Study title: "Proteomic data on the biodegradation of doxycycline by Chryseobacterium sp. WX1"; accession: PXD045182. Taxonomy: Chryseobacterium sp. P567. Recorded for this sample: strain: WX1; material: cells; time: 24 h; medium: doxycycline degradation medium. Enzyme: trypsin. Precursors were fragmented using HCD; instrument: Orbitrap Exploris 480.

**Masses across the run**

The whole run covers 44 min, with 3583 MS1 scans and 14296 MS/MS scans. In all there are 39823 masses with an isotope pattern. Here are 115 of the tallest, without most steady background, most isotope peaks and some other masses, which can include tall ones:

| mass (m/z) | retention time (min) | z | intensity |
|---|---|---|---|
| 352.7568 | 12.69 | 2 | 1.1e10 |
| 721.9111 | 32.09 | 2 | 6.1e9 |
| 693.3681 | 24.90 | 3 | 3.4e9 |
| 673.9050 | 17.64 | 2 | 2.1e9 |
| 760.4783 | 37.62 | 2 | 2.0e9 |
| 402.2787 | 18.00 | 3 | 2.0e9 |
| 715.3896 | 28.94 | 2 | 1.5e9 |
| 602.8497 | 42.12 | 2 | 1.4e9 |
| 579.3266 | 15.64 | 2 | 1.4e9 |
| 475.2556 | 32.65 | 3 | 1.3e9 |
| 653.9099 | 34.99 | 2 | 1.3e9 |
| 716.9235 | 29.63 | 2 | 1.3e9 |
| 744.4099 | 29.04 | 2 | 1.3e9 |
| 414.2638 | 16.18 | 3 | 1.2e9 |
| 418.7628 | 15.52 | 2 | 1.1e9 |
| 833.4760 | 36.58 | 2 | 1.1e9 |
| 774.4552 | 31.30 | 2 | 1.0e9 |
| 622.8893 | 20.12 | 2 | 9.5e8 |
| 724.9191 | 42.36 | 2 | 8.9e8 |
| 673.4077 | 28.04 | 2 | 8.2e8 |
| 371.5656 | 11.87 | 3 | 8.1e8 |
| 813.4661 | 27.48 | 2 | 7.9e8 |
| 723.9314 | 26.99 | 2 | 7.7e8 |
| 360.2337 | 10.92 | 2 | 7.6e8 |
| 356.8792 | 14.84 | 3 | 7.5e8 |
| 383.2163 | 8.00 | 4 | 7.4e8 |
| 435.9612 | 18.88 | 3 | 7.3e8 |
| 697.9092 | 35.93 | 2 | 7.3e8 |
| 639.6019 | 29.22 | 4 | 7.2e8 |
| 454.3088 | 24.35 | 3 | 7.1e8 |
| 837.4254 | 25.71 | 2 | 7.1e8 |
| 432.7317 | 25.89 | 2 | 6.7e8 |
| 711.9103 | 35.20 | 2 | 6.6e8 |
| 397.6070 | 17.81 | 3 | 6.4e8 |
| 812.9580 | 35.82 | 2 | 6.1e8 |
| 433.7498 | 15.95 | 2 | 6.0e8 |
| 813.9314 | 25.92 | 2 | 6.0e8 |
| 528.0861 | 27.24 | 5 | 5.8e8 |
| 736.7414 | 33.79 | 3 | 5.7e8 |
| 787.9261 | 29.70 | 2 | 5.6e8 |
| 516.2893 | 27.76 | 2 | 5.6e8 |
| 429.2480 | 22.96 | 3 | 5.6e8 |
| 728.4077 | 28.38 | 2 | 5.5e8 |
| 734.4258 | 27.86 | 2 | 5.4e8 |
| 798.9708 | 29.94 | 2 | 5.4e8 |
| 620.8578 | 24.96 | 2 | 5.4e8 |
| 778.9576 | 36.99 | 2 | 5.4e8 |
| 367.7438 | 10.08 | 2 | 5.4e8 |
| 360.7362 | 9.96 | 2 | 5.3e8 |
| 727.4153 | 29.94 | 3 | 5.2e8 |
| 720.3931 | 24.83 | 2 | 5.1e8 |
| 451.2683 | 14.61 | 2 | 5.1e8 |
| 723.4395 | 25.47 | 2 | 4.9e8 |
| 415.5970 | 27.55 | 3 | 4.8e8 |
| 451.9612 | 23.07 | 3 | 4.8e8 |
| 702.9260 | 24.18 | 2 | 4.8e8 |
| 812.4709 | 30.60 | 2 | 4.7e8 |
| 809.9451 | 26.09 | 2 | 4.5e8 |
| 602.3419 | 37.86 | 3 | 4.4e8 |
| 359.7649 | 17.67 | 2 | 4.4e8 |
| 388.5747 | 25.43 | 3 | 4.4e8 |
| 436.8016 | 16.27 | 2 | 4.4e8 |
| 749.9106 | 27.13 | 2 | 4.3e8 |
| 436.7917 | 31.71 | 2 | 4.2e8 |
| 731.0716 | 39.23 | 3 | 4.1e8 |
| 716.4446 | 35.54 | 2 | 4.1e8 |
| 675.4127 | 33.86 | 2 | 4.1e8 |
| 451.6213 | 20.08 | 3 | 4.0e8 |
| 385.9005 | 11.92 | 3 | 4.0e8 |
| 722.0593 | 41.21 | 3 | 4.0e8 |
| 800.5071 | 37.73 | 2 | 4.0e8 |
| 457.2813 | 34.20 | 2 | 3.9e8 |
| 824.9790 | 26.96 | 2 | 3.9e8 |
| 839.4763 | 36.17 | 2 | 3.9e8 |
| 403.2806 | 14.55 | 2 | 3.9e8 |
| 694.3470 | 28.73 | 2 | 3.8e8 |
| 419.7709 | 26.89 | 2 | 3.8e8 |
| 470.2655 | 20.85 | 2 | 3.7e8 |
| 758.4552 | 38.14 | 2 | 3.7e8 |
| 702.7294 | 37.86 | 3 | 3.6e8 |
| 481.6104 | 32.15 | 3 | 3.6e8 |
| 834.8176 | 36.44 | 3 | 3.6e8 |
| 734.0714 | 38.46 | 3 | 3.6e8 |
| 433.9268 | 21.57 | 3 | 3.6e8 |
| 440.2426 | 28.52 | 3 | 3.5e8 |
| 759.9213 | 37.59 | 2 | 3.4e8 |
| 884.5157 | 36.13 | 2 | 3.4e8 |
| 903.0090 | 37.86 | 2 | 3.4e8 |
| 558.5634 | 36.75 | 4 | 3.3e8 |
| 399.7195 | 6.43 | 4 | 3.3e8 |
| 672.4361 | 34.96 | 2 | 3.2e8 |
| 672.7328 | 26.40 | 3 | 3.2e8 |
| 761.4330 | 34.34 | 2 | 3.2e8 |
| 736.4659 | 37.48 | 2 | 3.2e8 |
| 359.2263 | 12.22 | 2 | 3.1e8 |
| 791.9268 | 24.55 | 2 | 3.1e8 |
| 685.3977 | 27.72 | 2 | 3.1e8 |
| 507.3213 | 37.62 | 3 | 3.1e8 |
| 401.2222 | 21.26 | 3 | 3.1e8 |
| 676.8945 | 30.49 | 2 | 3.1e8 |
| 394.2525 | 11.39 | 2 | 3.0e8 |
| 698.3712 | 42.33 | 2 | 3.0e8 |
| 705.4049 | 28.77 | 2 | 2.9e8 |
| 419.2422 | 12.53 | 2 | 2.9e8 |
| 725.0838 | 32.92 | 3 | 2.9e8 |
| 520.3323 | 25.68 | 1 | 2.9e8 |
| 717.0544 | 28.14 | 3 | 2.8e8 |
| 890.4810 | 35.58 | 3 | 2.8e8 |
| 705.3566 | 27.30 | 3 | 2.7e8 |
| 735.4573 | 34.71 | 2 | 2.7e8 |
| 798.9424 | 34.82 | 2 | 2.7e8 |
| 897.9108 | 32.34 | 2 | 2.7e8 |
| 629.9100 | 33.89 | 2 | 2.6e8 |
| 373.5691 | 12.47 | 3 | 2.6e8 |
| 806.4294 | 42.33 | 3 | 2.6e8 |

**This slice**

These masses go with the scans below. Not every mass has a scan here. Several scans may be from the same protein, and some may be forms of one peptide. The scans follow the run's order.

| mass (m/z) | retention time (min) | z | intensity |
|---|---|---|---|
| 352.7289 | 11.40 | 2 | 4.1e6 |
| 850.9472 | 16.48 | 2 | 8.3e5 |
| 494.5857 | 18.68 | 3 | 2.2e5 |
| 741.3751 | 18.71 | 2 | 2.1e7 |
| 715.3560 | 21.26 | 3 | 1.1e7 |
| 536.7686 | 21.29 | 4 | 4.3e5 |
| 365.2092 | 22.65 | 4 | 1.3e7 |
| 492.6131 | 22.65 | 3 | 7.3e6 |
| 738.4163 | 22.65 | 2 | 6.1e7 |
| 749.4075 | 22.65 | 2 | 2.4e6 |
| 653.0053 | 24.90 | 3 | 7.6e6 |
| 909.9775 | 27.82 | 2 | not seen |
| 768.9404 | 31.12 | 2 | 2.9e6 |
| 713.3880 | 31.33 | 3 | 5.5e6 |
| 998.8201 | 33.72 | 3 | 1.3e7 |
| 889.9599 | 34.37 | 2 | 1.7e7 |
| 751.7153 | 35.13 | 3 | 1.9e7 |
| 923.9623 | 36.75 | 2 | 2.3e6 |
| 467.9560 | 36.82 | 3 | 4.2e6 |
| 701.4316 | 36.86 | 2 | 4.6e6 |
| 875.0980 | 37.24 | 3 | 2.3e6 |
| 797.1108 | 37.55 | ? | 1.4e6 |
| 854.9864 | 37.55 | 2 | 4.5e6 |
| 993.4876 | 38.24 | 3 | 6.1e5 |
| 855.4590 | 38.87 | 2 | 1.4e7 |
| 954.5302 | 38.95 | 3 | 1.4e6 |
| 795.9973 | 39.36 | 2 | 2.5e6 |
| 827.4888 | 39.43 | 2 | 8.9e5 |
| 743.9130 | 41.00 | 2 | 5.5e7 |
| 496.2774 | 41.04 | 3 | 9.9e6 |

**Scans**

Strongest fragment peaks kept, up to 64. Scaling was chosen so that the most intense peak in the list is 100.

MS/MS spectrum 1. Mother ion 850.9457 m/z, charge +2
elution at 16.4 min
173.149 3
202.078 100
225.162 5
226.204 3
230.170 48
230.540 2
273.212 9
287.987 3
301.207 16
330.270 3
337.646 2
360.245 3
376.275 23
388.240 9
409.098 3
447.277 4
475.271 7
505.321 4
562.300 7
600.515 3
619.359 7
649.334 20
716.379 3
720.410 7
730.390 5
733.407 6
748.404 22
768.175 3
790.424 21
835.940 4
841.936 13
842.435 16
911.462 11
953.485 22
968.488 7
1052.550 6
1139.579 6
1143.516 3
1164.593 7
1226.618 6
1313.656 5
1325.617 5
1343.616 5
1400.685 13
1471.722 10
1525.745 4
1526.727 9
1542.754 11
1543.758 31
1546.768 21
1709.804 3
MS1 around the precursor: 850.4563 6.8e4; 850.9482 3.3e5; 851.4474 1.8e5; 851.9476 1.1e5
Peak annotations:
* 230.17 = cleaved tag
* 376.28 = y1
* 953.49 = y6
* 748.40 = b6
* 790.42 = y5
* 649.33 = b5
* 301.21 = b1
* 842.44 = prec-NH3++
* 841.94 = prec-H2O++
* 1400.69 = y11
* 911.46 = b7
* 388.24 = b2
* 273.21 = a1
* 562.30 = b4
* 720.41 = a6
* 619.36 = y3
* 968.49 = b8
* 475.27 = b3
* 1139.58 = y8
* 733.41 = y4
* 1226.62 = y9
* 1052.55 = y7
* 1313.66 = y10
* 730.39 = b6-H2O
* 1325.62 = b11
* 447.28 = a3
* 505.32 = y2
* 716.38 = y4-NH3
* 360.25 = a2
Top candidate: (+229.16)-ASSSSVYGNNEK(+229.16) [almost certain]

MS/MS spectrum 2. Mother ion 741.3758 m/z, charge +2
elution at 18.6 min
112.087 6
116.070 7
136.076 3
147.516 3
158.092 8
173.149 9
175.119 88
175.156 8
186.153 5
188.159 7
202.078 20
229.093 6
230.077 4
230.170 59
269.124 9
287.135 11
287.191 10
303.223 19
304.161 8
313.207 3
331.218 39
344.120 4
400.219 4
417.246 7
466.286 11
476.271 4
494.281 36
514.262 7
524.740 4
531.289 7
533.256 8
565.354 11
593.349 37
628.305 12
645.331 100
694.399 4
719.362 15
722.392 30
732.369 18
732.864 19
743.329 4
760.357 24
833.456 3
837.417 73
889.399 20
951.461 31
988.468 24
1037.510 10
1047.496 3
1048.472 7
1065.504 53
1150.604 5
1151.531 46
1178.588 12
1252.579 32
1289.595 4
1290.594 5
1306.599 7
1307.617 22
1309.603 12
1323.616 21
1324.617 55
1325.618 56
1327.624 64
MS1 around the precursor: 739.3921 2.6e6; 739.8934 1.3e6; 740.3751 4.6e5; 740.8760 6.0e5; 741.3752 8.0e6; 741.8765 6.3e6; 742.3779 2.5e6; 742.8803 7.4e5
Peak annotations:
* 645.33 = y5
* 175.12 = y1
* 837.42 = b5
* 230.17 = cleaved tag
* 1065.50 = b7
* 1151.53 = y9
* 331.22 = b1
* 593.35 = b3
* 494.28 = b2
* 951.46 = b6
* 722.39 = b4
* 760.36 = y6
* 988.47 = y8
* 889.40 = y7
* 303.22 = a1
* 732.86 = prec-NH3++
* 732.37 = prec-H2O++
* 1178.59 = b8
* 628.31 = y5-NH3
* 466.29 = a2
* 287.14 = y2-NH3
* 565.35 = a3
* 1037.51 = a7
* 304.16 = y2
* 158.09 = y1-NH3
* 417.25 = y3
* 514.26 = y4-NH3
* 1048.47 = b7-NH3
* 531.29 = y4
* 229.09 = int NN
* 112.09 = imm(R-NH3)
* 1290.59 = b9-NH3
* 230.08 = int DN
* 694.40 = a4
* 400.22 = y3-NH3
* 344.12 = int DNN
* 743.33 = y6-NH3
* 476.27 = b2-H2O
* 1047.50 = b7-H2O
* 136.08 = imm(Y)
Top candidate: (+229.16)-TYVEDNNIER [almost certain]

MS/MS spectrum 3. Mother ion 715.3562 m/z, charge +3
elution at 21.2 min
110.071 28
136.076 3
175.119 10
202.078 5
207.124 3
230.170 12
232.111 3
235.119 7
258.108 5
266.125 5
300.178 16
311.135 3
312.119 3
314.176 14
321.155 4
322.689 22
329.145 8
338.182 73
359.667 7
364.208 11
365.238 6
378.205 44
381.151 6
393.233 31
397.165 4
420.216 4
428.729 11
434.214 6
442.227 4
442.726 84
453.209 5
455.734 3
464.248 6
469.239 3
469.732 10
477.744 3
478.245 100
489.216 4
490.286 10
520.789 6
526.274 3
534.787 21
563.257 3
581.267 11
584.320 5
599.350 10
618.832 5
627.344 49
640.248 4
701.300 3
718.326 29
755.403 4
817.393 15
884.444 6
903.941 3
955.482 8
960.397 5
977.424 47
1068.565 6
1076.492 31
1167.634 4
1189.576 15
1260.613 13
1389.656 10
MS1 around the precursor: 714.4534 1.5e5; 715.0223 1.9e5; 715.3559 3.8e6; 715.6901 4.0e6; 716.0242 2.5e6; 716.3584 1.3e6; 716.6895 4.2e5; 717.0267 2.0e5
Peak annotations:
* 478.25 = b6++
* 442.73 = b5++
* 338.18 = y2
* 627.34 = b3
* 977.42 = y7
* 378.21 = b4++
* 1076.49 = y8
* 393.23 = b1
* 718.33 = y5
* 110.07 = imm(H)
* 534.79 = b7++
* 817.39 = y6
* 1189.58 = y9
* 314.18 = b3++
* 1260.61 = y10
* 230.17 = cleaved tag
* 581.27 = y4
* 490.29 = b2
* 175.12 = y1
* 599.35 = a3
* 469.73 = b6-NH3++
* 1389.66 = y11
* 329.15 = int QEA
* 955.48 = b6
* 235.12 = int PH
* 359.67 = y5++
* 365.24 = a1
* 381.15 = int HQN(+0.98)
* 1068.57 = b7
* 884.44 = b5
* 434.21 = b5-NH3++
* 258.11 = int QE
* 453.21 = y3
* 266.13 = int HQ
* 584.32 = b8++
* 960.40 = y7-NH3
* 755.40 = b4
* 489.22 = y7++
* 1167.63 = b8
* 397.17 = int C(+57.02)VH
* 442.23 = int QEAL
* 321.16 = y2-NH3
* 701.30 = y5-NH3
* 903.94 = b13++
* 563.26 = y4-H2O
* 311.14 = int QEA-H2O
* 526.27 = b7-NH3++
* 207.12 = int PH-CO
* 469.24 = b6-H2O++
* 136.08 = imm(Y)
Top candidate: (+229.16)-YPHQEALVC(+57.02)VHQN(+0.98)YR [almost certain]

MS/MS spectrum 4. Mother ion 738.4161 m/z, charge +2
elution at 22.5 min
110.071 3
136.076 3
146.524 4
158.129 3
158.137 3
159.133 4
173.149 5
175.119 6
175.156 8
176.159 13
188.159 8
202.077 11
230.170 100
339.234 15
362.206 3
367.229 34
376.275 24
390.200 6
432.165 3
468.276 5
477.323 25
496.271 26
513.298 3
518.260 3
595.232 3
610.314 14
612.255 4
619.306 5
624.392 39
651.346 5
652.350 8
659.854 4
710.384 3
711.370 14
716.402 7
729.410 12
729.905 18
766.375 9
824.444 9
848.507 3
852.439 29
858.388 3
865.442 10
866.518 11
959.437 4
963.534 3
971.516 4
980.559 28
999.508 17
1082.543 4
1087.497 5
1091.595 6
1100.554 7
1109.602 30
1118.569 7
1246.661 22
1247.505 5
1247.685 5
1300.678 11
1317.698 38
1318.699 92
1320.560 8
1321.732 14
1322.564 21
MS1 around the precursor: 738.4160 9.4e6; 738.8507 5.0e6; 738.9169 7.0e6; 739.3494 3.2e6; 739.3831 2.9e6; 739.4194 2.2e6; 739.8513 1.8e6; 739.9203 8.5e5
Peak annotations:
* 230.17 = cleaved tag
* 624.39 = y3
* 367.23 = b1
* 1109.60 = y7
* 852.44 = b5
* 980.56 = y6
* 496.27 = b2
* 477.32 = y2
* 376.28 = y1
* 729.91 = prec-NH3++
* 999.51 = b6
* 339.23 = a1
* 610.31 = b3
* 729.41 = prec-H2O++
* 866.52 = y5
* 824.44 = a5
* 1100.55 = b7
* 390.20 = int EIF
* 1091.60 = y7-H2O
* 468.28 = a2
* 1082.54 = b7-H2O
* 971.52 = a6
* 963.53 = y6-NH3
* 362.21 = int IFT
* 848.51 = y5-H2O
* 110.07 = imm(H)
Top candidate: (+229.16)-HENEIFTK(+229.16) [almost certain]

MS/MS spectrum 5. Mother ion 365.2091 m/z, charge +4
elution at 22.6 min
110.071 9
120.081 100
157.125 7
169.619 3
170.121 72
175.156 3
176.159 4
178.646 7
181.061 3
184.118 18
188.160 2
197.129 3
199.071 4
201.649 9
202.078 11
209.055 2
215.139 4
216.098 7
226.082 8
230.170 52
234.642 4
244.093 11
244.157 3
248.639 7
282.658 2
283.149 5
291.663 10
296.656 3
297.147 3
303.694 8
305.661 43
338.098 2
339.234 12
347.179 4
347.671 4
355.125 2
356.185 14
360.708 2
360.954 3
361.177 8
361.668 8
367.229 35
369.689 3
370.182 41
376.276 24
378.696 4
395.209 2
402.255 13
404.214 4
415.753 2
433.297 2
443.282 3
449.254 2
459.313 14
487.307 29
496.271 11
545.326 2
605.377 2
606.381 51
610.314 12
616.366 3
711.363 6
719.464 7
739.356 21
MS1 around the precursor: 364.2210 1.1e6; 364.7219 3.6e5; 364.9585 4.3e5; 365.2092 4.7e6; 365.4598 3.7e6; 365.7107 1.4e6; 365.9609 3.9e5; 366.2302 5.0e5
Against scan 4, the neutral mass is about 18.01 Da lighter. Shared peaks include scan 4's b1, b2, b3 and y1. Shifted by that mass: scan 4's y2 to 459.31, y3 to 606.38.
Peak annotations:
* 120.08 = imm(F)
* 230.17 = cleaved tag
* 606.38 = y3
* 305.66 = b3++
* 370.18 = b4++
* 367.23 = b1
* 376.28 = y1
* 739.36 = b4
* 184.12 = b1++
* 459.31 = y2
* 610.31 = b3
* 339.23 = a1
* 244.09 = int EN
* 496.27 = b2
* 110.07 = imm(H)
* 303.69 = y3++
* 226.08 = int EN-H2O
* 361.67 = b4-NH3++
* 361.18 = b4-H2O++
* 248.64 = b2++
* 216.10 = int EN-CO
* 719.46 = y4
* 711.36 = a4
* 297.15 = b3-NH3++
* 296.66 = b3-H2O++
* 360.95 = prec-NH3++++
* 360.71 = prec-H2O++++
* 415.75 = y5-H2O++
Top candidate: (+229.16)-HENEIFT(-18.01)K(+229.16) [highly likely]

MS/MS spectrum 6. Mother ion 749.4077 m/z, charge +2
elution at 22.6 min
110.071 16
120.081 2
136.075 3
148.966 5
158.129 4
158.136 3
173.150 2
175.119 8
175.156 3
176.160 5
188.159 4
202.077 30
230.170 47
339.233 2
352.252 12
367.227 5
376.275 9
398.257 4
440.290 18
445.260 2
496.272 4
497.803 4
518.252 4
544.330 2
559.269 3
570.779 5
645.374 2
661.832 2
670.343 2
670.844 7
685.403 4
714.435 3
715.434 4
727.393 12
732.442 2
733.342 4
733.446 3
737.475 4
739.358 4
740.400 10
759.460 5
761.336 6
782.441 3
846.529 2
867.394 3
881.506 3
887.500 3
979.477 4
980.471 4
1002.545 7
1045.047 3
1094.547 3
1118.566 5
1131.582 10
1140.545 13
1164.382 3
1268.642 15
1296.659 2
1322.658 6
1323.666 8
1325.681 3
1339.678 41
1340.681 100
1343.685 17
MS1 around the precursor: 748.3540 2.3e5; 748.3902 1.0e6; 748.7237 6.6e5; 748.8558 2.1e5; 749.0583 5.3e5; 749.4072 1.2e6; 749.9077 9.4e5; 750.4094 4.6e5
Peak annotations:
* 230.17 = cleaved tag
* 110.07 = imm(H)
* 740.40 = prec-H2O++
* 1131.58 = y7
* 376.28 = y1
* 1002.55 = y6
* 761.34 = b4
* 367.23 = b1
* 737.48 = y4
* 496.27 = b2
* 733.34 = a4
* 339.23 = a1
* 120.08 = imm(F)
Top candidate: (+229.16)-HENEIFTK(+229.16), carrying a sodium ion in place of a proton (+21.982 Da) at an undetermined site [about even]

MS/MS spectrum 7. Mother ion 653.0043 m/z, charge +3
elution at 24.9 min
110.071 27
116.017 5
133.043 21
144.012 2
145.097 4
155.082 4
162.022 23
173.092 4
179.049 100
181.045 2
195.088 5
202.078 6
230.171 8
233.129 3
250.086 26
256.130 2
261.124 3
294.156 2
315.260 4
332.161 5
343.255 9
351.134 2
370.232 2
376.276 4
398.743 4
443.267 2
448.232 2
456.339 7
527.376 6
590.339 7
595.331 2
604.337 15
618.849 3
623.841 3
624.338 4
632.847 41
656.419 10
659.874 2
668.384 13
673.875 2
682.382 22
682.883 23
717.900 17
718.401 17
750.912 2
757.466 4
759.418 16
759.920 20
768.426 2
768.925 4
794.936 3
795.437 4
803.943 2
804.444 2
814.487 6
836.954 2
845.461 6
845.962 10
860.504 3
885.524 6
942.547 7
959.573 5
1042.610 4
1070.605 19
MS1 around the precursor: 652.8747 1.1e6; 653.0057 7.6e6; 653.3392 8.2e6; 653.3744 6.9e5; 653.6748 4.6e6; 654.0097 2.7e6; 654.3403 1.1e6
Peak annotations:
* 179.05 = y1
* 632.85 = b11++
* 110.07 = imm(H)
* 250.09 = y2
* 682.88 = b12++ iso1
* 682.38 = b12++
* 133.04 = imm(C(cam))
* 759.92 = b14-H2O++ iso1
* 1070.61 = b9
* 718.40 = b13++ iso1
* 717.90 = b13++
* 759.42 = b14-H2O++
* 604.34 = b10++
* 845.96 = b16-H2O++ iso1
* 656.42 = b4
* 343.26 = b1
* 230.17 = cleaved tag
* 942.55 = b8
* 456.34 = b2
* 845.46 = b16-H2O++
* 527.38 = b3
* 814.49 = b6
* 885.52 = b7
* 195.09 = int HG
* 315.26 = a1
* 757.47 = b5
* 795.44 = b15-NH3++
* 1042.61 = a9
* 624.34 = b11-NH3++
* 145.10 = int AT-CO
* 173.09 = int AT
* 155.08 = int AT-H2O
* 794.94 = b15-H2O++
* 623.84 = b11-H2O++
* 804.44 = b15++ iso1
* 294.16 = int HGV
* 595.33 = b10-H2O++
* 768.43 = b14++
* 803.94 = b15++
* 351.13 = y3
Top candidate: (+229.16)-IIAETGAGQHGVATATAC(+57.02) [almost certain]

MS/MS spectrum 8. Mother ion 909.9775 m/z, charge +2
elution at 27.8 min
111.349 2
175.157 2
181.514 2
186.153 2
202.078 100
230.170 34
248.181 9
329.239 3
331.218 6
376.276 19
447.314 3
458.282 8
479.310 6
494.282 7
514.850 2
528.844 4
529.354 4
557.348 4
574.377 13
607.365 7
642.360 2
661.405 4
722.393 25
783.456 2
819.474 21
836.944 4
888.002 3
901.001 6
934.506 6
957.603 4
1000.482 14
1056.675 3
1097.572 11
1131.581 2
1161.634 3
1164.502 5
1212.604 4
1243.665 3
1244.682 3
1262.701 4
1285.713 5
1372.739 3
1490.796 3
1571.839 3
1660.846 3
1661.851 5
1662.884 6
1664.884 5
Peak annotations:
* 230.17 = cleaved tag
* 722.39 = b4
* 819.47 = y6
* 376.28 = y1
* 1000.48 = b6
* 574.38 = y3
* 1097.57 = y8
* 494.28 = b2
* 607.37 = b3
* 934.51 = y7
* 331.22 = b1
* 661.41 = y4
* 1212.60 = y9
* 557.35 = y3-NH3
Top candidate: (+229.16)-TYLDYN(+0.98)GTSPTK(+229.16) [almost certain]

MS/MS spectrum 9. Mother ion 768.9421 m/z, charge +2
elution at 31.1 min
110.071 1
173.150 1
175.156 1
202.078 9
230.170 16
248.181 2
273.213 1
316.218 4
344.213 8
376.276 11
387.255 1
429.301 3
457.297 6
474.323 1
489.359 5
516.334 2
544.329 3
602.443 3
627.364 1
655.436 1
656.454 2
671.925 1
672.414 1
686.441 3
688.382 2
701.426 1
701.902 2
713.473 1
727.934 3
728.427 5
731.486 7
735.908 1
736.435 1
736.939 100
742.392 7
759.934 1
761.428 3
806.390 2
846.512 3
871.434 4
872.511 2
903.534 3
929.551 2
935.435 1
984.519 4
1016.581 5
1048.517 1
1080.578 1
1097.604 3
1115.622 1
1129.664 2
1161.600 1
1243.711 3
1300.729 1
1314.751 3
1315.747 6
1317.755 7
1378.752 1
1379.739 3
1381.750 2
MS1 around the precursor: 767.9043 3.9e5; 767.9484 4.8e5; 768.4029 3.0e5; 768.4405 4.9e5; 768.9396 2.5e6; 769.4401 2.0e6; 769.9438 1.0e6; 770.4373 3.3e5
Peak annotations:
* 736.94 = prec-CH4SO++
* 230.17 = cleaved tag
* 376.28 = y1
* 344.21 = b1
* 731.49 = y4
* 742.39 = b5-CH4SO
* 457.30 = b2
* 489.36 = y2
* 1016.58 = y7-CH4SO
* 316.22 = a1
* 984.52 = b7-CH4SO
* 871.43 = b6-CH4SO
* 544.33 = b3
* 602.44 = y3
* 429.30 = a2
* 1097.60 = b8-CH4SO
* 846.51 = y5
* 1129.66 = y8-CH4SO
* 516.33 = a3
* 929.55 = y6-CH4SO
* 806.39 = b5
* 759.93 = prec-H2O++
* 1161.60 = b8
* 935.44 = b6
* 1080.58 = y7
* 1048.52 = b7
* 627.36 = b4-CH4SO
* 713.47 = y4-H2O
Top candidate: (+229.16)-NLSM(+15.99)DELLK(+229.16) [almost certain]

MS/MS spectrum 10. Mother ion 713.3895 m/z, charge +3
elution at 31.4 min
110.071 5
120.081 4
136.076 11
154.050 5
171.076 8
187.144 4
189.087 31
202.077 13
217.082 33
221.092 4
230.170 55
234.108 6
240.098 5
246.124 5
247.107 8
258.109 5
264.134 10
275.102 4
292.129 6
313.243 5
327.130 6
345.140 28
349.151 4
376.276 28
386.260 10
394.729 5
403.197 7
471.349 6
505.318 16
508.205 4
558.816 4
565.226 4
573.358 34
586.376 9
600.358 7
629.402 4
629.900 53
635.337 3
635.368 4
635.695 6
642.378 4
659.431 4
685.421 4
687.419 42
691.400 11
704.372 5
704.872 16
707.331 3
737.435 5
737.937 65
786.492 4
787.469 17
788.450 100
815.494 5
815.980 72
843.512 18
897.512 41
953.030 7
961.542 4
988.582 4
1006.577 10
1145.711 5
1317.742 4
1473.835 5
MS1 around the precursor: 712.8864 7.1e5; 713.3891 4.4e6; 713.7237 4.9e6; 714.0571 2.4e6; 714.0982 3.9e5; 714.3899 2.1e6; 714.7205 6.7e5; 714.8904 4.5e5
Peak annotations:
* 788.45 = y4
* 815.98 = y10++
* 737.94 = y8++
* 230.17 = cleaved tag
* 629.90 = y6++
* 687.42 = y7++
* 897.51 = y11++
* 573.36 = y5++
* 217.08 = b2
* 189.09 = a2
* 345.14 = b3
* 376.28 = y1
* 787.47 = y9++
* 505.32 = y2
* 136.08 = imm(Y)
* 691.40 = y3
* 264.13 = int QY-CO
* 586.38 = int DIK(+229.16)
* 953.03 = y12-NH3++
* 327.13 = b3-H2O
* 471.35 = int IK(+229.16)
* 292.13 = int QY
* 1145.71 = y5
* 240.10 = int EQ-H2O
* 394.73 = y4++
* 258.11 = int EQ
* 961.54 = y12++
* 349.15 = int QYG
* 508.21 = b4
* 565.23 = b5
* 221.09 = int YG
Top candidate: SEQYGVTDIK(+229.16)PWEK(+229.16) [about even]; SEQYGVTDLK(+229.16)PWEK(+229.16) [about even]
Mass alone cannot separate the I and L versions.

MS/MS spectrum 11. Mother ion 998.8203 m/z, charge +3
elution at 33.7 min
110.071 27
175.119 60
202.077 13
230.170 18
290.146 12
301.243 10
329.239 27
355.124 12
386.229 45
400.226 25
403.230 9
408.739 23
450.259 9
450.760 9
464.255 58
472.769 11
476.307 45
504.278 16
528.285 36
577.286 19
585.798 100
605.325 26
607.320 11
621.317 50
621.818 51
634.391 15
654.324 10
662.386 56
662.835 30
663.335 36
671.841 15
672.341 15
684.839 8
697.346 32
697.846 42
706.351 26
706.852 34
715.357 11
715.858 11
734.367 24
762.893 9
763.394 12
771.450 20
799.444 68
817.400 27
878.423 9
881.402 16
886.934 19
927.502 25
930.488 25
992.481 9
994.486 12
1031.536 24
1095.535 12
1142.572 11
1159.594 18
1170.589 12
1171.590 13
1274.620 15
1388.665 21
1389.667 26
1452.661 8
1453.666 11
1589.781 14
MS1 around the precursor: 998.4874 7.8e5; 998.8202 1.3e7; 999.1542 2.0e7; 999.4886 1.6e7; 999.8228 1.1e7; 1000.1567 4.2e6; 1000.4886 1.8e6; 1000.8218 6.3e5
Peak annotations:
* 585.80 = b7++
* 799.44 = b4
* 175.12 = y1
* 464.26 = b5++
* 662.39 = b3
* 621.82 = b8++ iso1
* 621.32 = b8++
* 476.31 = b2
* 663.34 = b9-H2O++ iso1
* 528.29 = b6++
* 706.85 = b10-H2O++ iso1
* 662.84 = b9-H2O++
* 817.40 = y7-CH4SO
* 110.07 = imm(H)
* 329.24 = b1
* 706.35 = b10-H2O++
* 1389.67 = y12-CH4SO iso1
* 605.33 = y5
* 927.50 = b5
* 930.49 = y8-CH4SO
* 400.23 = b4++
* 734.37 = y6
* 1031.54 = y9-CH4SO
* 1388.67 = y12-CH4SO
* 771.45 = a4
* 577.29 = b7-NH3++
* 1159.59 = y10-CH4SO
* 230.17 = cleaved tag
* 504.28 = y4
* 881.40 = y7
* 634.39 = a3
* 672.34 = b9++ iso1
* 1274.62 = y11-CH4SO
* 671.84 = b9++
* 1171.59 = b7 iso1
* 994.49 = y8
* 763.39 = b11-H2O++ iso1
* 1095.54 = y9
* 290.15 = y2
* 1170.59 = b7
* 1453.67 = y12 iso1
* 715.86 = b10++ iso1
* 715.36 = b10++
* 301.24 = a1
* 403.23 = y3
* 762.89 = b11-H2O++
* 992.48 = b15-NH3++
* 1452.66 = y12
Top candidate: (+229.16)-VFWHQQDATSLNDQTLM(+15.99)ETTLDR [almost certain]

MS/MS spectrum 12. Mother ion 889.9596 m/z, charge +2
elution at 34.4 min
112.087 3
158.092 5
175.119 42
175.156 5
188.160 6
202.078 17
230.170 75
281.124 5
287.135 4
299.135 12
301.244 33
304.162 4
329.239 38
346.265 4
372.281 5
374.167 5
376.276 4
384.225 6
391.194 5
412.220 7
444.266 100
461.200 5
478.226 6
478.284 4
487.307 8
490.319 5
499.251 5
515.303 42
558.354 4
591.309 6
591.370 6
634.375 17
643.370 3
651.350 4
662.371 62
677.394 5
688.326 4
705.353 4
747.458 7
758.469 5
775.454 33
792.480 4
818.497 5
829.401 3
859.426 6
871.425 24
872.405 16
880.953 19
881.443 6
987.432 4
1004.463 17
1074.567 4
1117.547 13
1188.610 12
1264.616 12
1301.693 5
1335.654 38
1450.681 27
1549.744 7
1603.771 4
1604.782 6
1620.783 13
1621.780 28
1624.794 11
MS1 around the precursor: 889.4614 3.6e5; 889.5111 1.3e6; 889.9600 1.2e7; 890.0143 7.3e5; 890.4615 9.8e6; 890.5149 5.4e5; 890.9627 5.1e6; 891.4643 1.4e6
Peak annotations:
* 444.27 = b2
* 230.17 = cleaved tag
* 662.37 = b4
* 175.12 = y1
* 515.30 = b3
* 329.24 = b1
* 1335.65 = y12
* 775.45 = b5
* 301.24 = a1
* 1450.68 = y13
* 871.43 = y8-H2O
* 880.95 = prec-H2O++
* 634.38 = a4
* 1004.46 = y9
* 872.41 = y8-NH3
* 1117.55 = y10
* 1264.62 = y11
* 1188.61 = b9
* 299.14 = int PSN
* 487.31 = a3
* 412.22 = int PSNI
* 747.46 = a5
* 478.23 = y4
* 881.44 = prec-NH3++
* 591.31 = y5
* 461.20 = y4-NH3
* 391.19 = y3
* 158.09 = y1-NH3
* 281.12 = int PSN-H2O
* 499.25 = int PSNIS
* 1301.69 = b10
* 374.17 = y3-NH3
* 688.33 = y6-NH3
* 1074.57 = b8
* 287.14 = y2-NH3
* 304.16 = y2
* 987.43 = y9-NH3
* 705.35 = y6
* 112.09 = imm(R-NH3)
Top candidate: (+229.16)-VDAFIDPSNISSER [almost certain]

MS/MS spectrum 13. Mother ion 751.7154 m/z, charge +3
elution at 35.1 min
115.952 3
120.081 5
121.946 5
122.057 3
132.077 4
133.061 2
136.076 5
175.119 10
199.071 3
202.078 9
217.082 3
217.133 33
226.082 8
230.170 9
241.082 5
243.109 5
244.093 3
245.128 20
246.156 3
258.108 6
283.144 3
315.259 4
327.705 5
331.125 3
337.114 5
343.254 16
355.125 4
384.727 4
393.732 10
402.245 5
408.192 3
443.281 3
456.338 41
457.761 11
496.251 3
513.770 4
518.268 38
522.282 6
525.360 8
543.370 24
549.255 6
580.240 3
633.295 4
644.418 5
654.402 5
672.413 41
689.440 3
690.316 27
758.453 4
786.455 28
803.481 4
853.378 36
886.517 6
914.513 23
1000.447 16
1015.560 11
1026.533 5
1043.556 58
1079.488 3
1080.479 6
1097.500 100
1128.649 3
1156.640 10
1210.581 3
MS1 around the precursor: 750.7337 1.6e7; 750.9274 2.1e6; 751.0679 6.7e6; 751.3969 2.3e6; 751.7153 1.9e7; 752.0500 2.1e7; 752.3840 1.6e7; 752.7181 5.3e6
Peak annotations:
* 1097.50 = y10
* 1043.56 = b7
* 672.41 = b4
* 456.34 = b2
* 518.27 = y5
* 853.38 = y8
* 217.13 = int PF-CO
* 786.46 = b5
* 690.32 = y7
* 543.37 = b3
* 914.51 = b6
* 245.13 = int PF
* 1000.45 = y9
* 343.25 = b1
* 1015.56 = a7
* 175.12 = y1
* 1156.64 = b8
* 230.17 = cleaved tag
* 525.36 = b3-H2O
* 226.08 = int EN-H2O
* 549.26 = y10++
* 886.52 = a6
* 1080.48 = y10-NH3
* 258.11 = int QE
* 1026.53 = b7-NH3
* 654.40 = b4-H2O
* 120.08 = imm(F)
* 243.11 = int NQ
* 644.42 = a4
* 136.08 = imm(Y)
* 633.30 = y6
* 315.26 = a1
* 1079.49 = y10-H2O
* 1210.58 = y11
* 199.07 = int SE-H2O
* 244.09 = int EN
* 331.13 = int SEN
* 580.24 = int PFYGD
* 246.16 = y2
* 217.08 = int SE
* 1128.65 = a8
* 408.19 = int PFY
Top candidate: (+229.16)-LISENQEIPFYGDGNTAR [almost certain]

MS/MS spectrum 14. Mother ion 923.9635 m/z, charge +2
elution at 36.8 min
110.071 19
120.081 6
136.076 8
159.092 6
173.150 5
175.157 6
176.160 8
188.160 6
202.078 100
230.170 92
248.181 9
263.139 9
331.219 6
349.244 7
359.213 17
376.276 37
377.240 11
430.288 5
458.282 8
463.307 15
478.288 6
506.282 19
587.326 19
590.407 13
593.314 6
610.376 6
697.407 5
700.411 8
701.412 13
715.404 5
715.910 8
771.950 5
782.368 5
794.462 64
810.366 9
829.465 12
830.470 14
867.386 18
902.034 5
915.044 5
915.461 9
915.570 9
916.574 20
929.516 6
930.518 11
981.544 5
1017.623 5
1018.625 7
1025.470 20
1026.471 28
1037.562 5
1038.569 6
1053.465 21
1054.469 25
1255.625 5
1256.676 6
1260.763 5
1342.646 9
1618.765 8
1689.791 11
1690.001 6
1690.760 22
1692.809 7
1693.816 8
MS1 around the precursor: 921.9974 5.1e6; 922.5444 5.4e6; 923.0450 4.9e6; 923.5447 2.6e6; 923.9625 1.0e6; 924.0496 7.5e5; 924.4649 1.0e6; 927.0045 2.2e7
Peak annotations:
* 230.17 = cleaved tag
* 794.46 = y5
* 376.28 = y1
* 1054.47 = b7 iso1
* 1053.47 = b7
* 1025.47 = a7
* 506.28 = b2
* 867.39 = b6
* 463.31 = y2
* 377.24 = b1
* 810.37 = b5
* 349.24 = a1
* 610.38 = y3
* 120.08 = imm(F)
* 1038.57 = y7 iso1
* 159.09 = imm(W)
* 593.31 = b3
* 478.29 = a2
* 1037.56 = y7
* 782.37 = a5
* 697.41 = y4
Top candidate: (+229.16)-FESGC(+57.02)GWPSFSK(+229.16) [almost certain]

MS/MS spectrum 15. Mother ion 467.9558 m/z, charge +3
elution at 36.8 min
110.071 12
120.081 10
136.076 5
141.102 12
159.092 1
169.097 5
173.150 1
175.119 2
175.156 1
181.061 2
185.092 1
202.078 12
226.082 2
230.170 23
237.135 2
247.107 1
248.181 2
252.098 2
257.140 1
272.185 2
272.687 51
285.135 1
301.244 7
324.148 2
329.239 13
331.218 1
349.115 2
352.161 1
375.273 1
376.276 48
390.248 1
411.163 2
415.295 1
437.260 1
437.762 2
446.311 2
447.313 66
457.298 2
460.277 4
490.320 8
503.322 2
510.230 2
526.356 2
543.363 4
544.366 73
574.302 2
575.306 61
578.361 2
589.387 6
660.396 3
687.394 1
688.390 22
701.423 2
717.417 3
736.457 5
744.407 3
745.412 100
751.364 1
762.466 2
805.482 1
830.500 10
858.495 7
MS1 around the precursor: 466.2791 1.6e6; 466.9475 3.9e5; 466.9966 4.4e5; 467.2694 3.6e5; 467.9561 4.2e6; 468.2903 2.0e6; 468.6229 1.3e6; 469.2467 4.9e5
Peak annotations:
* 745.41 = b5
* 544.37 = y3
* 447.31 = y2
* 575.31 = b3
* 272.69 = y3++
* 376.28 = y1
* 230.17 = cleaved tag
* 688.39 = b4
* 329.24 = b1
* 141.10 = int PA-CO
* 830.50 = a6
* 858.50 = b6
* 301.24 = a1
* 169.10 = int PA
* 460.28 = b2
* 717.42 = a5
* 660.40 = a4
* 526.36 = y3-H2O
Top candidate: (+229.16)-VMDLGLPAK(+229.16) [highly likely]; (+229.16)-VMDIGLPAK(+229.16) [less likely]
Mass alone cannot separate the I and L versions.

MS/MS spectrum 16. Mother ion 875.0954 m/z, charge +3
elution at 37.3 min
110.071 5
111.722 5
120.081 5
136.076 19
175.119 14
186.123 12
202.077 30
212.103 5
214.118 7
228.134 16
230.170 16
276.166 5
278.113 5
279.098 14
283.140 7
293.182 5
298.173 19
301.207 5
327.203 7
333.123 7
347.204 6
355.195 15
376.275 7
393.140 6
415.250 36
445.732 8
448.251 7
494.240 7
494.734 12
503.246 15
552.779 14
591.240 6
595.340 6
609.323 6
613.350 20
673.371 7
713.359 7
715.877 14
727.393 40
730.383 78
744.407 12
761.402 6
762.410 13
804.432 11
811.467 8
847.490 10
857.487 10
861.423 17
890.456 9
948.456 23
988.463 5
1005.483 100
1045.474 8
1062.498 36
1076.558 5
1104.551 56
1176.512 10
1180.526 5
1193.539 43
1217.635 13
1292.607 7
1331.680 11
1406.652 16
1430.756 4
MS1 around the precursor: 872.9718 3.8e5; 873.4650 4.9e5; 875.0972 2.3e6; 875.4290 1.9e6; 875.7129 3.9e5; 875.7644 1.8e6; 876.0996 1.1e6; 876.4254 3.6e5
Peak annotations:
* 1005.48 = b7
* 730.38 = y7
* 1104.55 = b8
* 1193.54 = y11
* 727.39 = b5
* 415.25 = b2
* 1062.50 = y10
* 948.46 = y9
* 613.35 = b4
* 136.08 = imm(Y)
* 861.42 = y8
* 230.17 = cleaved tag
* 1406.65 = y13
* 228.13 = int IN
* 279.10 = int YD
* 175.12 = y1
* 1217.64 = b9
* 186.12 = int NV-CO
* 1331.68 = b10
* 1176.51 = y11-NH3
* 890.46 = b6
* 1045.47 = y10-NH3
* 333.12 = int MNS
* 214.12 = int NV
* 327.20 = int VIN
* 448.25 = y4
* 713.36 = y7-NH3
* 283.14 = int PNA
* 1292.61 = y12
* 393.14 = int NYD
* 595.34 = b4-H2O
* 591.24 = int PTNYD
* 347.20 = y3
* 212.10 = int NP
* 276.17 = y2
* 278.11 = int NY
* 301.21 = b1
* 1076.56 = a8
* 988.46 = b7-NH3
* 1430.76 = b11
Top candidate: (+229.16)-ANPTNYDVINVMNSMPNATATR [almost certain]

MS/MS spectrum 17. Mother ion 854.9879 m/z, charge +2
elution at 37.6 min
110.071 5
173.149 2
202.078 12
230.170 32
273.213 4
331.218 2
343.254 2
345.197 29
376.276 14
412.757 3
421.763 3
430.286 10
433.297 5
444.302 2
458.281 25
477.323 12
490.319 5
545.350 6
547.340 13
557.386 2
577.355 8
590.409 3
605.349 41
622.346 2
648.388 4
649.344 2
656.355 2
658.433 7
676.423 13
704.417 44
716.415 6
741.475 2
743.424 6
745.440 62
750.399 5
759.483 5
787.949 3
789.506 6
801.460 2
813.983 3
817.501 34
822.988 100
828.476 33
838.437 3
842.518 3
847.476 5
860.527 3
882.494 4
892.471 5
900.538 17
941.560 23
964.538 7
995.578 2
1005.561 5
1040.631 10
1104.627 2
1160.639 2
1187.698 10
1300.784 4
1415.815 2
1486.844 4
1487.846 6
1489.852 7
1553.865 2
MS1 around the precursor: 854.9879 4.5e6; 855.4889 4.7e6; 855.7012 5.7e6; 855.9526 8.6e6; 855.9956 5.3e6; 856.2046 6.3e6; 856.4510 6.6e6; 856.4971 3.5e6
Peak annotations:
* 822.99 = prec-CH4SO++
* 745.44 = y6
* 704.42 = b4
* 605.35 = b3
* 817.50 = b5
* 828.48 = y7-CH4SO
* 230.17 = cleaved tag
* 345.20 = b1
* 458.28 = b2
* 941.56 = y8-CH4SO
* 900.54 = b6-CH4SO
* 376.28 = y1
* 676.42 = a4
* 547.34 = y4
* 430.29 = a2
* 1040.63 = y9-CH4SO
* 1187.70 = y10-CH4SO
* 577.36 = a3
* 964.54 = b6
* 789.51 = a5
* 490.32 = y3
* 433.30 = y2
* 1005.56 = y8
* 892.47 = y7
* 648.39 = y5
* 1300.78 = y11-CH4SO
* 1104.63 = y9
Top candidate: (+229.16)-DIFVLM(+15.99)PTGGGK(+229.16) [almost certain]

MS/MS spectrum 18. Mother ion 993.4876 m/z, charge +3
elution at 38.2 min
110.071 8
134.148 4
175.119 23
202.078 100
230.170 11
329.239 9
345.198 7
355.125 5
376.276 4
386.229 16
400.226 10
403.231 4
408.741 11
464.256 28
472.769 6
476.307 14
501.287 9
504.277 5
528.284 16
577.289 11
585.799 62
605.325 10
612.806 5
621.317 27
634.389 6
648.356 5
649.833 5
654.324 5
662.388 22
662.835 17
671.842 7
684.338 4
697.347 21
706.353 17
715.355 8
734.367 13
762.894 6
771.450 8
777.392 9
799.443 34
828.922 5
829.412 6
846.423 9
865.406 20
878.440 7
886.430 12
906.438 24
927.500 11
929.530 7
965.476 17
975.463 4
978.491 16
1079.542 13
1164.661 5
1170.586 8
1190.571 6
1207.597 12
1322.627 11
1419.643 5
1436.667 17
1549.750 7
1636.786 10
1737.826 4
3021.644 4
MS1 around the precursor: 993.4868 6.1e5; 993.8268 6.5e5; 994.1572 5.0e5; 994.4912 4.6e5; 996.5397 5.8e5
Relative to scan 11, this peptide measures about 16.00 Da lighter. The peaks in common include that scan's b8++, b9++, b10++, y1, y3, y4, y5 and y6. Shifted by that mass: that scan's y7 to 865.41, y8 to 978.49, y9 to 1079.54, y12 to 1436.67.
Peak annotations:
* 585.80 = b7++
* 799.44 = b4
* 464.26 = b5++
* 621.32 = b8++
* 175.12 = y1
* 662.39 = b3
* 865.41 = y7
* 662.84 = b9-H2O++
* 706.35 = b10-H2O++
* 1436.67 = y12
* 978.49 = y8
* 528.28 = b6++
* 476.31 = b2
* 1079.54 = y9
* 734.37 = y6
* 1207.60 = y10
* 886.43 = b13++
* 1322.63 = y11
* 577.29 = b7-NH3++
* 230.17 = cleaved tag
* 927.50 = b5
* 400.23 = b4++
* 1636.79 = y14
* 605.33 = y5
* 329.24 = b1
* 715.36 = b10++
* 771.45 = a4
* 1170.59 = b7
* 110.07 = imm(H)
* 1549.75 = y13
* 671.84 = b9++
* 1190.57 = y10-NH3
* 762.89 = b11-H2O++
* 634.39 = a3
* 1419.64 = y12-NH3
* 504.28 = y4
* 612.81 = b8-NH3++
* 828.92 = b12++
* 1737.83 = y15
* 403.23 = y3
Top candidate: (+229.16)-VFWHQQDATSLNDQTLMETTLDR [almost certain]

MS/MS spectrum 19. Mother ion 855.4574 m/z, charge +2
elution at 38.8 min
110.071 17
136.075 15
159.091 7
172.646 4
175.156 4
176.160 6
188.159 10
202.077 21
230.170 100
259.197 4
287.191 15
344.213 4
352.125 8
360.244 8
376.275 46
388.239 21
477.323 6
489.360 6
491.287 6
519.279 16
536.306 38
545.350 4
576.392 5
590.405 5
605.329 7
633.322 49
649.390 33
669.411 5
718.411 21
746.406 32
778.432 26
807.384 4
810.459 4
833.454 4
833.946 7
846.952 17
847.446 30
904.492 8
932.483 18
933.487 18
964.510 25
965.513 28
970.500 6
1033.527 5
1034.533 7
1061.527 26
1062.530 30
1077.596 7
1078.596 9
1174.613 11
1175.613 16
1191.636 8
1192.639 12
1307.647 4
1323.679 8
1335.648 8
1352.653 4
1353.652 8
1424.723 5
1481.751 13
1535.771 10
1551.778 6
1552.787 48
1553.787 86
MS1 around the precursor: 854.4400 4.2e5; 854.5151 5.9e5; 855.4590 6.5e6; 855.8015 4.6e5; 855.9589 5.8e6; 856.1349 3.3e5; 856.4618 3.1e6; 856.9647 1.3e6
Peak annotations:
* 230.17 = cleaved tag
* 633.32 = b4
* 376.28 = y1
* 536.31 = y2
* 649.39 = y3
* 746.41 = b5
* 1062.53 = b7 iso1
* 847.45 = prec-NH3++ iso1
* 965.51 = y5 iso1
* 1061.53 = b7
* 778.43 = y4
* 964.51 = y5
* 718.41 = a5
* 388.24 = b2
* 933.49 = b6 iso1
* 932.48 = b6
* 846.95 = prec-NH3++
* 519.28 = b3
* 1175.61 = b8 iso1
* 287.19 = b1
* 1174.61 = b8
* 1078.60 = y6 iso1
* 360.24 = a2
* 904.49 = a6
* 1191.64 = y7
* 1077.60 = y6
* 605.33 = a4
* 159.09 = imm(W)
* 491.29 = a3
* 1033.53 = a7
* 259.20 = a1
Top candidate: (+229.16)-GTMNLWELC(+57.02)K(+229.16) [almost certain]

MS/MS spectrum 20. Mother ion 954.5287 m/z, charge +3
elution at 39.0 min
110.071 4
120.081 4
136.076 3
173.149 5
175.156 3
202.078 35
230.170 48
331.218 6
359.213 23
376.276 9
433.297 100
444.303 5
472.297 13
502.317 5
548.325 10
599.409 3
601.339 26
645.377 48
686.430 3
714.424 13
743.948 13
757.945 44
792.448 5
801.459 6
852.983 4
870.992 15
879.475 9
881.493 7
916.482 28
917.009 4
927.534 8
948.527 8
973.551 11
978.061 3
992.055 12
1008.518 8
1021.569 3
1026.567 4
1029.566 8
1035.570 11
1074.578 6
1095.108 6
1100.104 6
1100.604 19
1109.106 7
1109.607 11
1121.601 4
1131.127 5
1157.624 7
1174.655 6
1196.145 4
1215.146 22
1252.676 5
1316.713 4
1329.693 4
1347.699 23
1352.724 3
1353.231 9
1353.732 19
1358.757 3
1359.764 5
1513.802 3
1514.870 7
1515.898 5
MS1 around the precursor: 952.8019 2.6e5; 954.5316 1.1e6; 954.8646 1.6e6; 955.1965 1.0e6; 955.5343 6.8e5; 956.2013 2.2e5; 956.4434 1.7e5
Peak annotations:
* 433.30 = y2
* 645.38 = y4
* 230.17 = cleaved tag
* 757.95 = b10++
* 916.48 = b6
* 601.34 = b3
* 1347.70 = y10
* 359.21 = b1
* 1215.15 = b18++
* 1100.60 = b8
* 870.99 = b12++
* 472.30 = b2
* 714.42 = b4
* 992.06 = b14++
* 973.55 = y14++
* 1035.57 = b15++
* 1109.61 = b16++ iso1
* 548.33 = y3
* 376.28 = y1
* 879.48 = y6
* 948.53 = prec-H2O+++
* 1029.57 = b7
* 1008.52 = y7
* 927.53 = b13++
* 881.49 = y12++
* 1514.87 = b10
* 1109.11 = b16++
* 1157.62 = b9
* 801.46 = b5
* 1100.10 = b16-H2O++
* 331.22 = a1
* 1074.58 = y16++
* 792.45 = y5
* 444.30 = a2
* 1131.13 = y17++
* 1121.60 = y8
* 120.08 = imm(F)
* 1026.57 = b15-H2O++
* 852.98 = y11++
* 1329.69 = y10-H2O
* 917.01 = y13++
* 599.41 = int LAGK(+229.16)
* 686.43 = a4
Top candidate: (+229.16)-EIEISDLAGK(+229.16)PEIESFPN(+0.98)GK(+229.16) [almost certain]

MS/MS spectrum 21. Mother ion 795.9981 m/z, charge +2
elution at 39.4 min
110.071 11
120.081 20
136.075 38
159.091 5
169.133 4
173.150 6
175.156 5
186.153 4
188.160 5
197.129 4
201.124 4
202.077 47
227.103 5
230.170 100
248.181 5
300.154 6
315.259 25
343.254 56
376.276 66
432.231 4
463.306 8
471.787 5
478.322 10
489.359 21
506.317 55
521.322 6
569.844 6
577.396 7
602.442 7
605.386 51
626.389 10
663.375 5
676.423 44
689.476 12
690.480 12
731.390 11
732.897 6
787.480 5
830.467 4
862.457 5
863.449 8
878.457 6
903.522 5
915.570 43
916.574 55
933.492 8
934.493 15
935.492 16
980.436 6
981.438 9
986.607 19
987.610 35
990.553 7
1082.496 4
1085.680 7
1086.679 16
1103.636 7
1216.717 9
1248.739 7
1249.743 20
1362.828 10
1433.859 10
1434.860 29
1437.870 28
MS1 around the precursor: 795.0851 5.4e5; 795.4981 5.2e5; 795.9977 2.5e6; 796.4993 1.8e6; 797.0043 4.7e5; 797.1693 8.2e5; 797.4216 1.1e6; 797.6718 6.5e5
Peak annotations:
* 230.17 = cleaved tag
* 376.28 = y1
* 343.25 = b1
* 506.32 = b2
* 605.39 = b3
* 676.42 = b4
* 915.57 = y6
* 136.08 = imm(Y)
* 315.26 = a1
* 489.36 = y2
* 986.61 = y7
* 689.48 = y4
* 478.32 = a2
* 1085.68 = y8
* 1248.74 = y9
* 577.40 = a3
* 602.44 = y3
* 787.48 = prec-NH3++
* 227.10 = int PE
* 201.12 = int SL
Top candidate: (+229.16)-LYVAPESLIK(+229.16) [almost certain]

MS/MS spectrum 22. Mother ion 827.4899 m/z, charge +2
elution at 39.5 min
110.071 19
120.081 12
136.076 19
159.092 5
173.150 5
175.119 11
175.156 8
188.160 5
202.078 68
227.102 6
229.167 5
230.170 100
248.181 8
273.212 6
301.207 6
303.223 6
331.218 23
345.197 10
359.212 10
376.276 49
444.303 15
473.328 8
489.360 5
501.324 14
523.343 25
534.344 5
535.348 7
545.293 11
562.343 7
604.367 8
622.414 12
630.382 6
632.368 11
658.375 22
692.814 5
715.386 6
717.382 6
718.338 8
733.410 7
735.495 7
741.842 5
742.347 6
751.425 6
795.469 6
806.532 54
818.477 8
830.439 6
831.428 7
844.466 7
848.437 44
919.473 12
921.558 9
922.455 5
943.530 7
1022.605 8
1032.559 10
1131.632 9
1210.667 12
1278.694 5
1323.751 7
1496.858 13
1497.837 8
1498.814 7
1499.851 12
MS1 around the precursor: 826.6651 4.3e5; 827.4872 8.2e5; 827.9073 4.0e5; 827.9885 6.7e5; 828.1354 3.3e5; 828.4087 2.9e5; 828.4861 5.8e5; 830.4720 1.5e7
Peak annotations:
* 230.17 = cleaved tag
* 806.53 = y5
* 376.28 = y1
* 848.44 = b6
* 523.34 = y2
* 331.22 = b1
* 444.30 = b2
* 501.32 = b3
* 1210.67 = y9
* 120.08 = imm(F)
* 622.41 = y3
* 919.47 = b7
* 632.37 = b4
* 1032.56 = b8
* 1131.63 = b9
* 921.56 = y6
* 604.37 = a4
* 818.48 = prec-H2O++
* 1022.61 = y7
* 473.33 = a3
* 733.41 = b5
* 735.50 = y4
* 1323.75 = y10
* 303.22 = a1
* 1278.69 = b10
Top candidate: (+229.16)-TLGMTN(+0.98)ALVFK(+229.16) [almost certain]

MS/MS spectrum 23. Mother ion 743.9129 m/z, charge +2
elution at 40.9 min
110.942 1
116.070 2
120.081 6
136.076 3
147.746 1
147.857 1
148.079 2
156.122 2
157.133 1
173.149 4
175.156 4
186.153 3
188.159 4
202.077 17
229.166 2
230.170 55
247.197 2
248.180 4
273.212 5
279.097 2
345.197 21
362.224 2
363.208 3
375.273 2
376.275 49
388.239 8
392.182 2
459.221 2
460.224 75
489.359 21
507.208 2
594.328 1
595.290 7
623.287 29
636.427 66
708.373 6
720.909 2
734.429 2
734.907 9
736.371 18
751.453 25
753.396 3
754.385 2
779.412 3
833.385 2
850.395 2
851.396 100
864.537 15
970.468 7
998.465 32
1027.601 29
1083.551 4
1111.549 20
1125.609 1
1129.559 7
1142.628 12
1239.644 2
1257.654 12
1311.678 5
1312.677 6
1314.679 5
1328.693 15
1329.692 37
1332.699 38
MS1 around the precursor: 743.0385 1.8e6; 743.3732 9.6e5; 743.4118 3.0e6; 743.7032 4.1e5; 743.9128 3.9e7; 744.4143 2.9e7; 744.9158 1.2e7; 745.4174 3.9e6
Peak annotations:
* 851.40 = b5
* 460.22 = b2
* 636.43 = y3
* 230.17 = cleaved tag
* 376.28 = y1
* 998.47 = b6
* 623.29 = b3
* 1027.60 = y6
* 751.45 = y4
* 345.20 = b1
* 489.36 = y2
* 1111.55 = b7
* 736.37 = b4
* 864.54 = y5
* 1142.63 = y7
* 734.91 = prec-H2O++
* 970.47 = a6
* 595.29 = a3
* 708.37 = a4
* 120.08 = imm(F)
* 1083.55 = a7
* 136.08 = imm(Y)
* 833.39 = b5-H2O
* 734.43 = y4-NH3
* 392.18 = int DYL
* 507.21 = int DYLD
* 279.10 = int DY
* 1125.61 = y7-NH3
Top candidate: (+229.16)-DDYLDFLK(+229.16) [almost certain]

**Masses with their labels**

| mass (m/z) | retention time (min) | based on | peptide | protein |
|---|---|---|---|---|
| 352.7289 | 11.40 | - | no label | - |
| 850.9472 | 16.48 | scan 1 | (+229.16)-ASSSSVYGNNEK(+229.16) | NAD-dependent epimerase/dehydratase family protein (A0A411DSD1) |
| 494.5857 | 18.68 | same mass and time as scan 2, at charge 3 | (+229.16)-TYVEDNNIER | recQ |
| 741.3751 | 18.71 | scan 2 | (+229.16)-TYVEDNNIER | recQ |
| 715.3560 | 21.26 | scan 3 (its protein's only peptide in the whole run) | (+229.16)-YPHQEALVC(+57.02)VHQN(+0.98)YR | AMP-binding protein (A0A411DJU1) (rests on one peptide) |
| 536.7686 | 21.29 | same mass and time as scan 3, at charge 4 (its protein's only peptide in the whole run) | (+229.16)-YPHQEALVC(+57.02)VHQN(+0.98)YR | AMP-binding protein (A0A411DJU1) (rests on one peptide) |
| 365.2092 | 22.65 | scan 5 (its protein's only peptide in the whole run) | (+229.16)-HENEIFT(-18.01)K(+229.16) | DNA-binding protein (A0A0N0ZV13) (rests on one peptide) |
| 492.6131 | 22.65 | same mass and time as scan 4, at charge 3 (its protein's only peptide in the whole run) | (+229.16)-HENEIFTK(+229.16) | DNA-binding protein (A0A0N0ZV13) (rests on one peptide) |
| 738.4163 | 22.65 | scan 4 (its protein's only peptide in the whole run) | (+229.16)-HENEIFTK(+229.16) | DNA-binding protein (A0A0N0ZV13) (rests on one peptide) |
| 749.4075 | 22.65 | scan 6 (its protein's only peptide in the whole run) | (+229.16)-HENEIFTK(+229.16) with a sodium ion in place of a proton (+21.982 Da) (unlocalised) (only a guess) | DNA-binding protein (A0A0N0ZV13), if the peptide is right (rests on one peptide) |
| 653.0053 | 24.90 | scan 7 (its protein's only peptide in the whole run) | (+229.16)-IIAETGAGQHGVATATAC(+57.02) | trpB (rests on one peptide) |
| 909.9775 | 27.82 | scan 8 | (+229.16)-TYLDYN(+0.98)GTSPTK(+229.16) | RHS repeat-associated core domain-containing protein (A0A411DLI6) |
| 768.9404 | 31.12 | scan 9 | (+229.16)-NLSM(+15.99)DELLK(+229.16) | recQ |
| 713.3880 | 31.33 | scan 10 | SEQYGVTDIK(+229.16)PWEK(+229.16) (I or L uncertain) | Biopolymer transporter ExbD (A0A411DI18) |
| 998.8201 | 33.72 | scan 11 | (+229.16)-VFWHQQDATSLNDQTLM(+15.99)ETTLDR | Biopolymer transporter ExbD (A0A411DI18) |
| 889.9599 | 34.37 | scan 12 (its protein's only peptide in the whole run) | (+229.16)-VDAFIDPSNISSER | N-acetyltransferase (A0A411DRW2) (rests on one peptide) |
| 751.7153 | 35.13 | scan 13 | (+229.16)-LISENQEIPFYGDGNTAR | NAD-dependent epimerase/dehydratase family protein (A0A411DSD1) |
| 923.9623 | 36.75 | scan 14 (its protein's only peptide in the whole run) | (+229.16)-FESGC(+57.02)GWPSFSK(+229.16) | msrB (rests on one peptide) |
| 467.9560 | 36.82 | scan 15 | (+229.16)-VMDLGLPAK(+229.16) | Biopolymer transporter ExbD (A0A411DI18) |
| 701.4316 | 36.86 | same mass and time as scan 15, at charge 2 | (+229.16)-VMDLGLPAK(+229.16) | Biopolymer transporter ExbD (A0A411DI18) |
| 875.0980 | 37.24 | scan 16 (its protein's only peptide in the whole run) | (+229.16)-ANPTNYDVINVMNSMPNATATR | DUF4251 domain-containing protein (A0A411DP49) (rests on one peptide) |
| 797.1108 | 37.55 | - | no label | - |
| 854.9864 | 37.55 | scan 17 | (+229.16)-DIFVLM(+15.99)PTGGGK(+229.16) | recQ |
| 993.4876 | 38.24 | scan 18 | (+229.16)-VFWHQQDATSLNDQTLMETTLDR | Biopolymer transporter ExbD (A0A411DI18) |
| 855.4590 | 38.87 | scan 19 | (+229.16)-GTMNLWELC(+57.02)K(+229.16) | a variant or close relative of NAD-dependent epimerase/dehydratase family protein (A0A411DSD1) |
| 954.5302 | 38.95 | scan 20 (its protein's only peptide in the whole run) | (+229.16)-EIEISDLAGK(+229.16)PEIESFPN(+0.98)GK(+229.16) | 5'(3')-deoxyribonucleotidase (A0A411DKH8) (rests on one peptide) |
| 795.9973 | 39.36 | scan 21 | (+229.16)-LYVAPESLIK(+229.16) | recQ |
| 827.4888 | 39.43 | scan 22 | (+229.16)-TLGMTN(+0.98)ALVFK(+229.16) | recQ |
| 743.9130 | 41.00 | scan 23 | (+229.16)-DDYLDFLK(+229.16) | recQ |
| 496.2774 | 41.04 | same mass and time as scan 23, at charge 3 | (+229.16)-DDYLDFLK(+229.16) | recQ |

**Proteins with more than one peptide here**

- Scans 1, 13 and 19: 3 peptides of NAD-dependent epimerase/dehydratase family protein (EU348_19700, A0A411DSD1, Chryseobacterium indologenes) or of its close relatives.
- Scans 2, 9, 17, 21, 22 and 23: 6 peptides of DNA helicase RecQ (recQ, A0A411DQB4, Chryseobacterium indologenes). These scans cover residues 37-48, 117-134, 193-203, 609-618 and 655-663 of its 734 residues.
- Scans 10, 11, 15 and 18: 3 peptides of Biopolymer transporter ExbD (EU348_01925, A0A411DI18, Chryseobacterium indologenes). These scans cover residues 52-60, 89-111 and 158-171 of its 189 residues.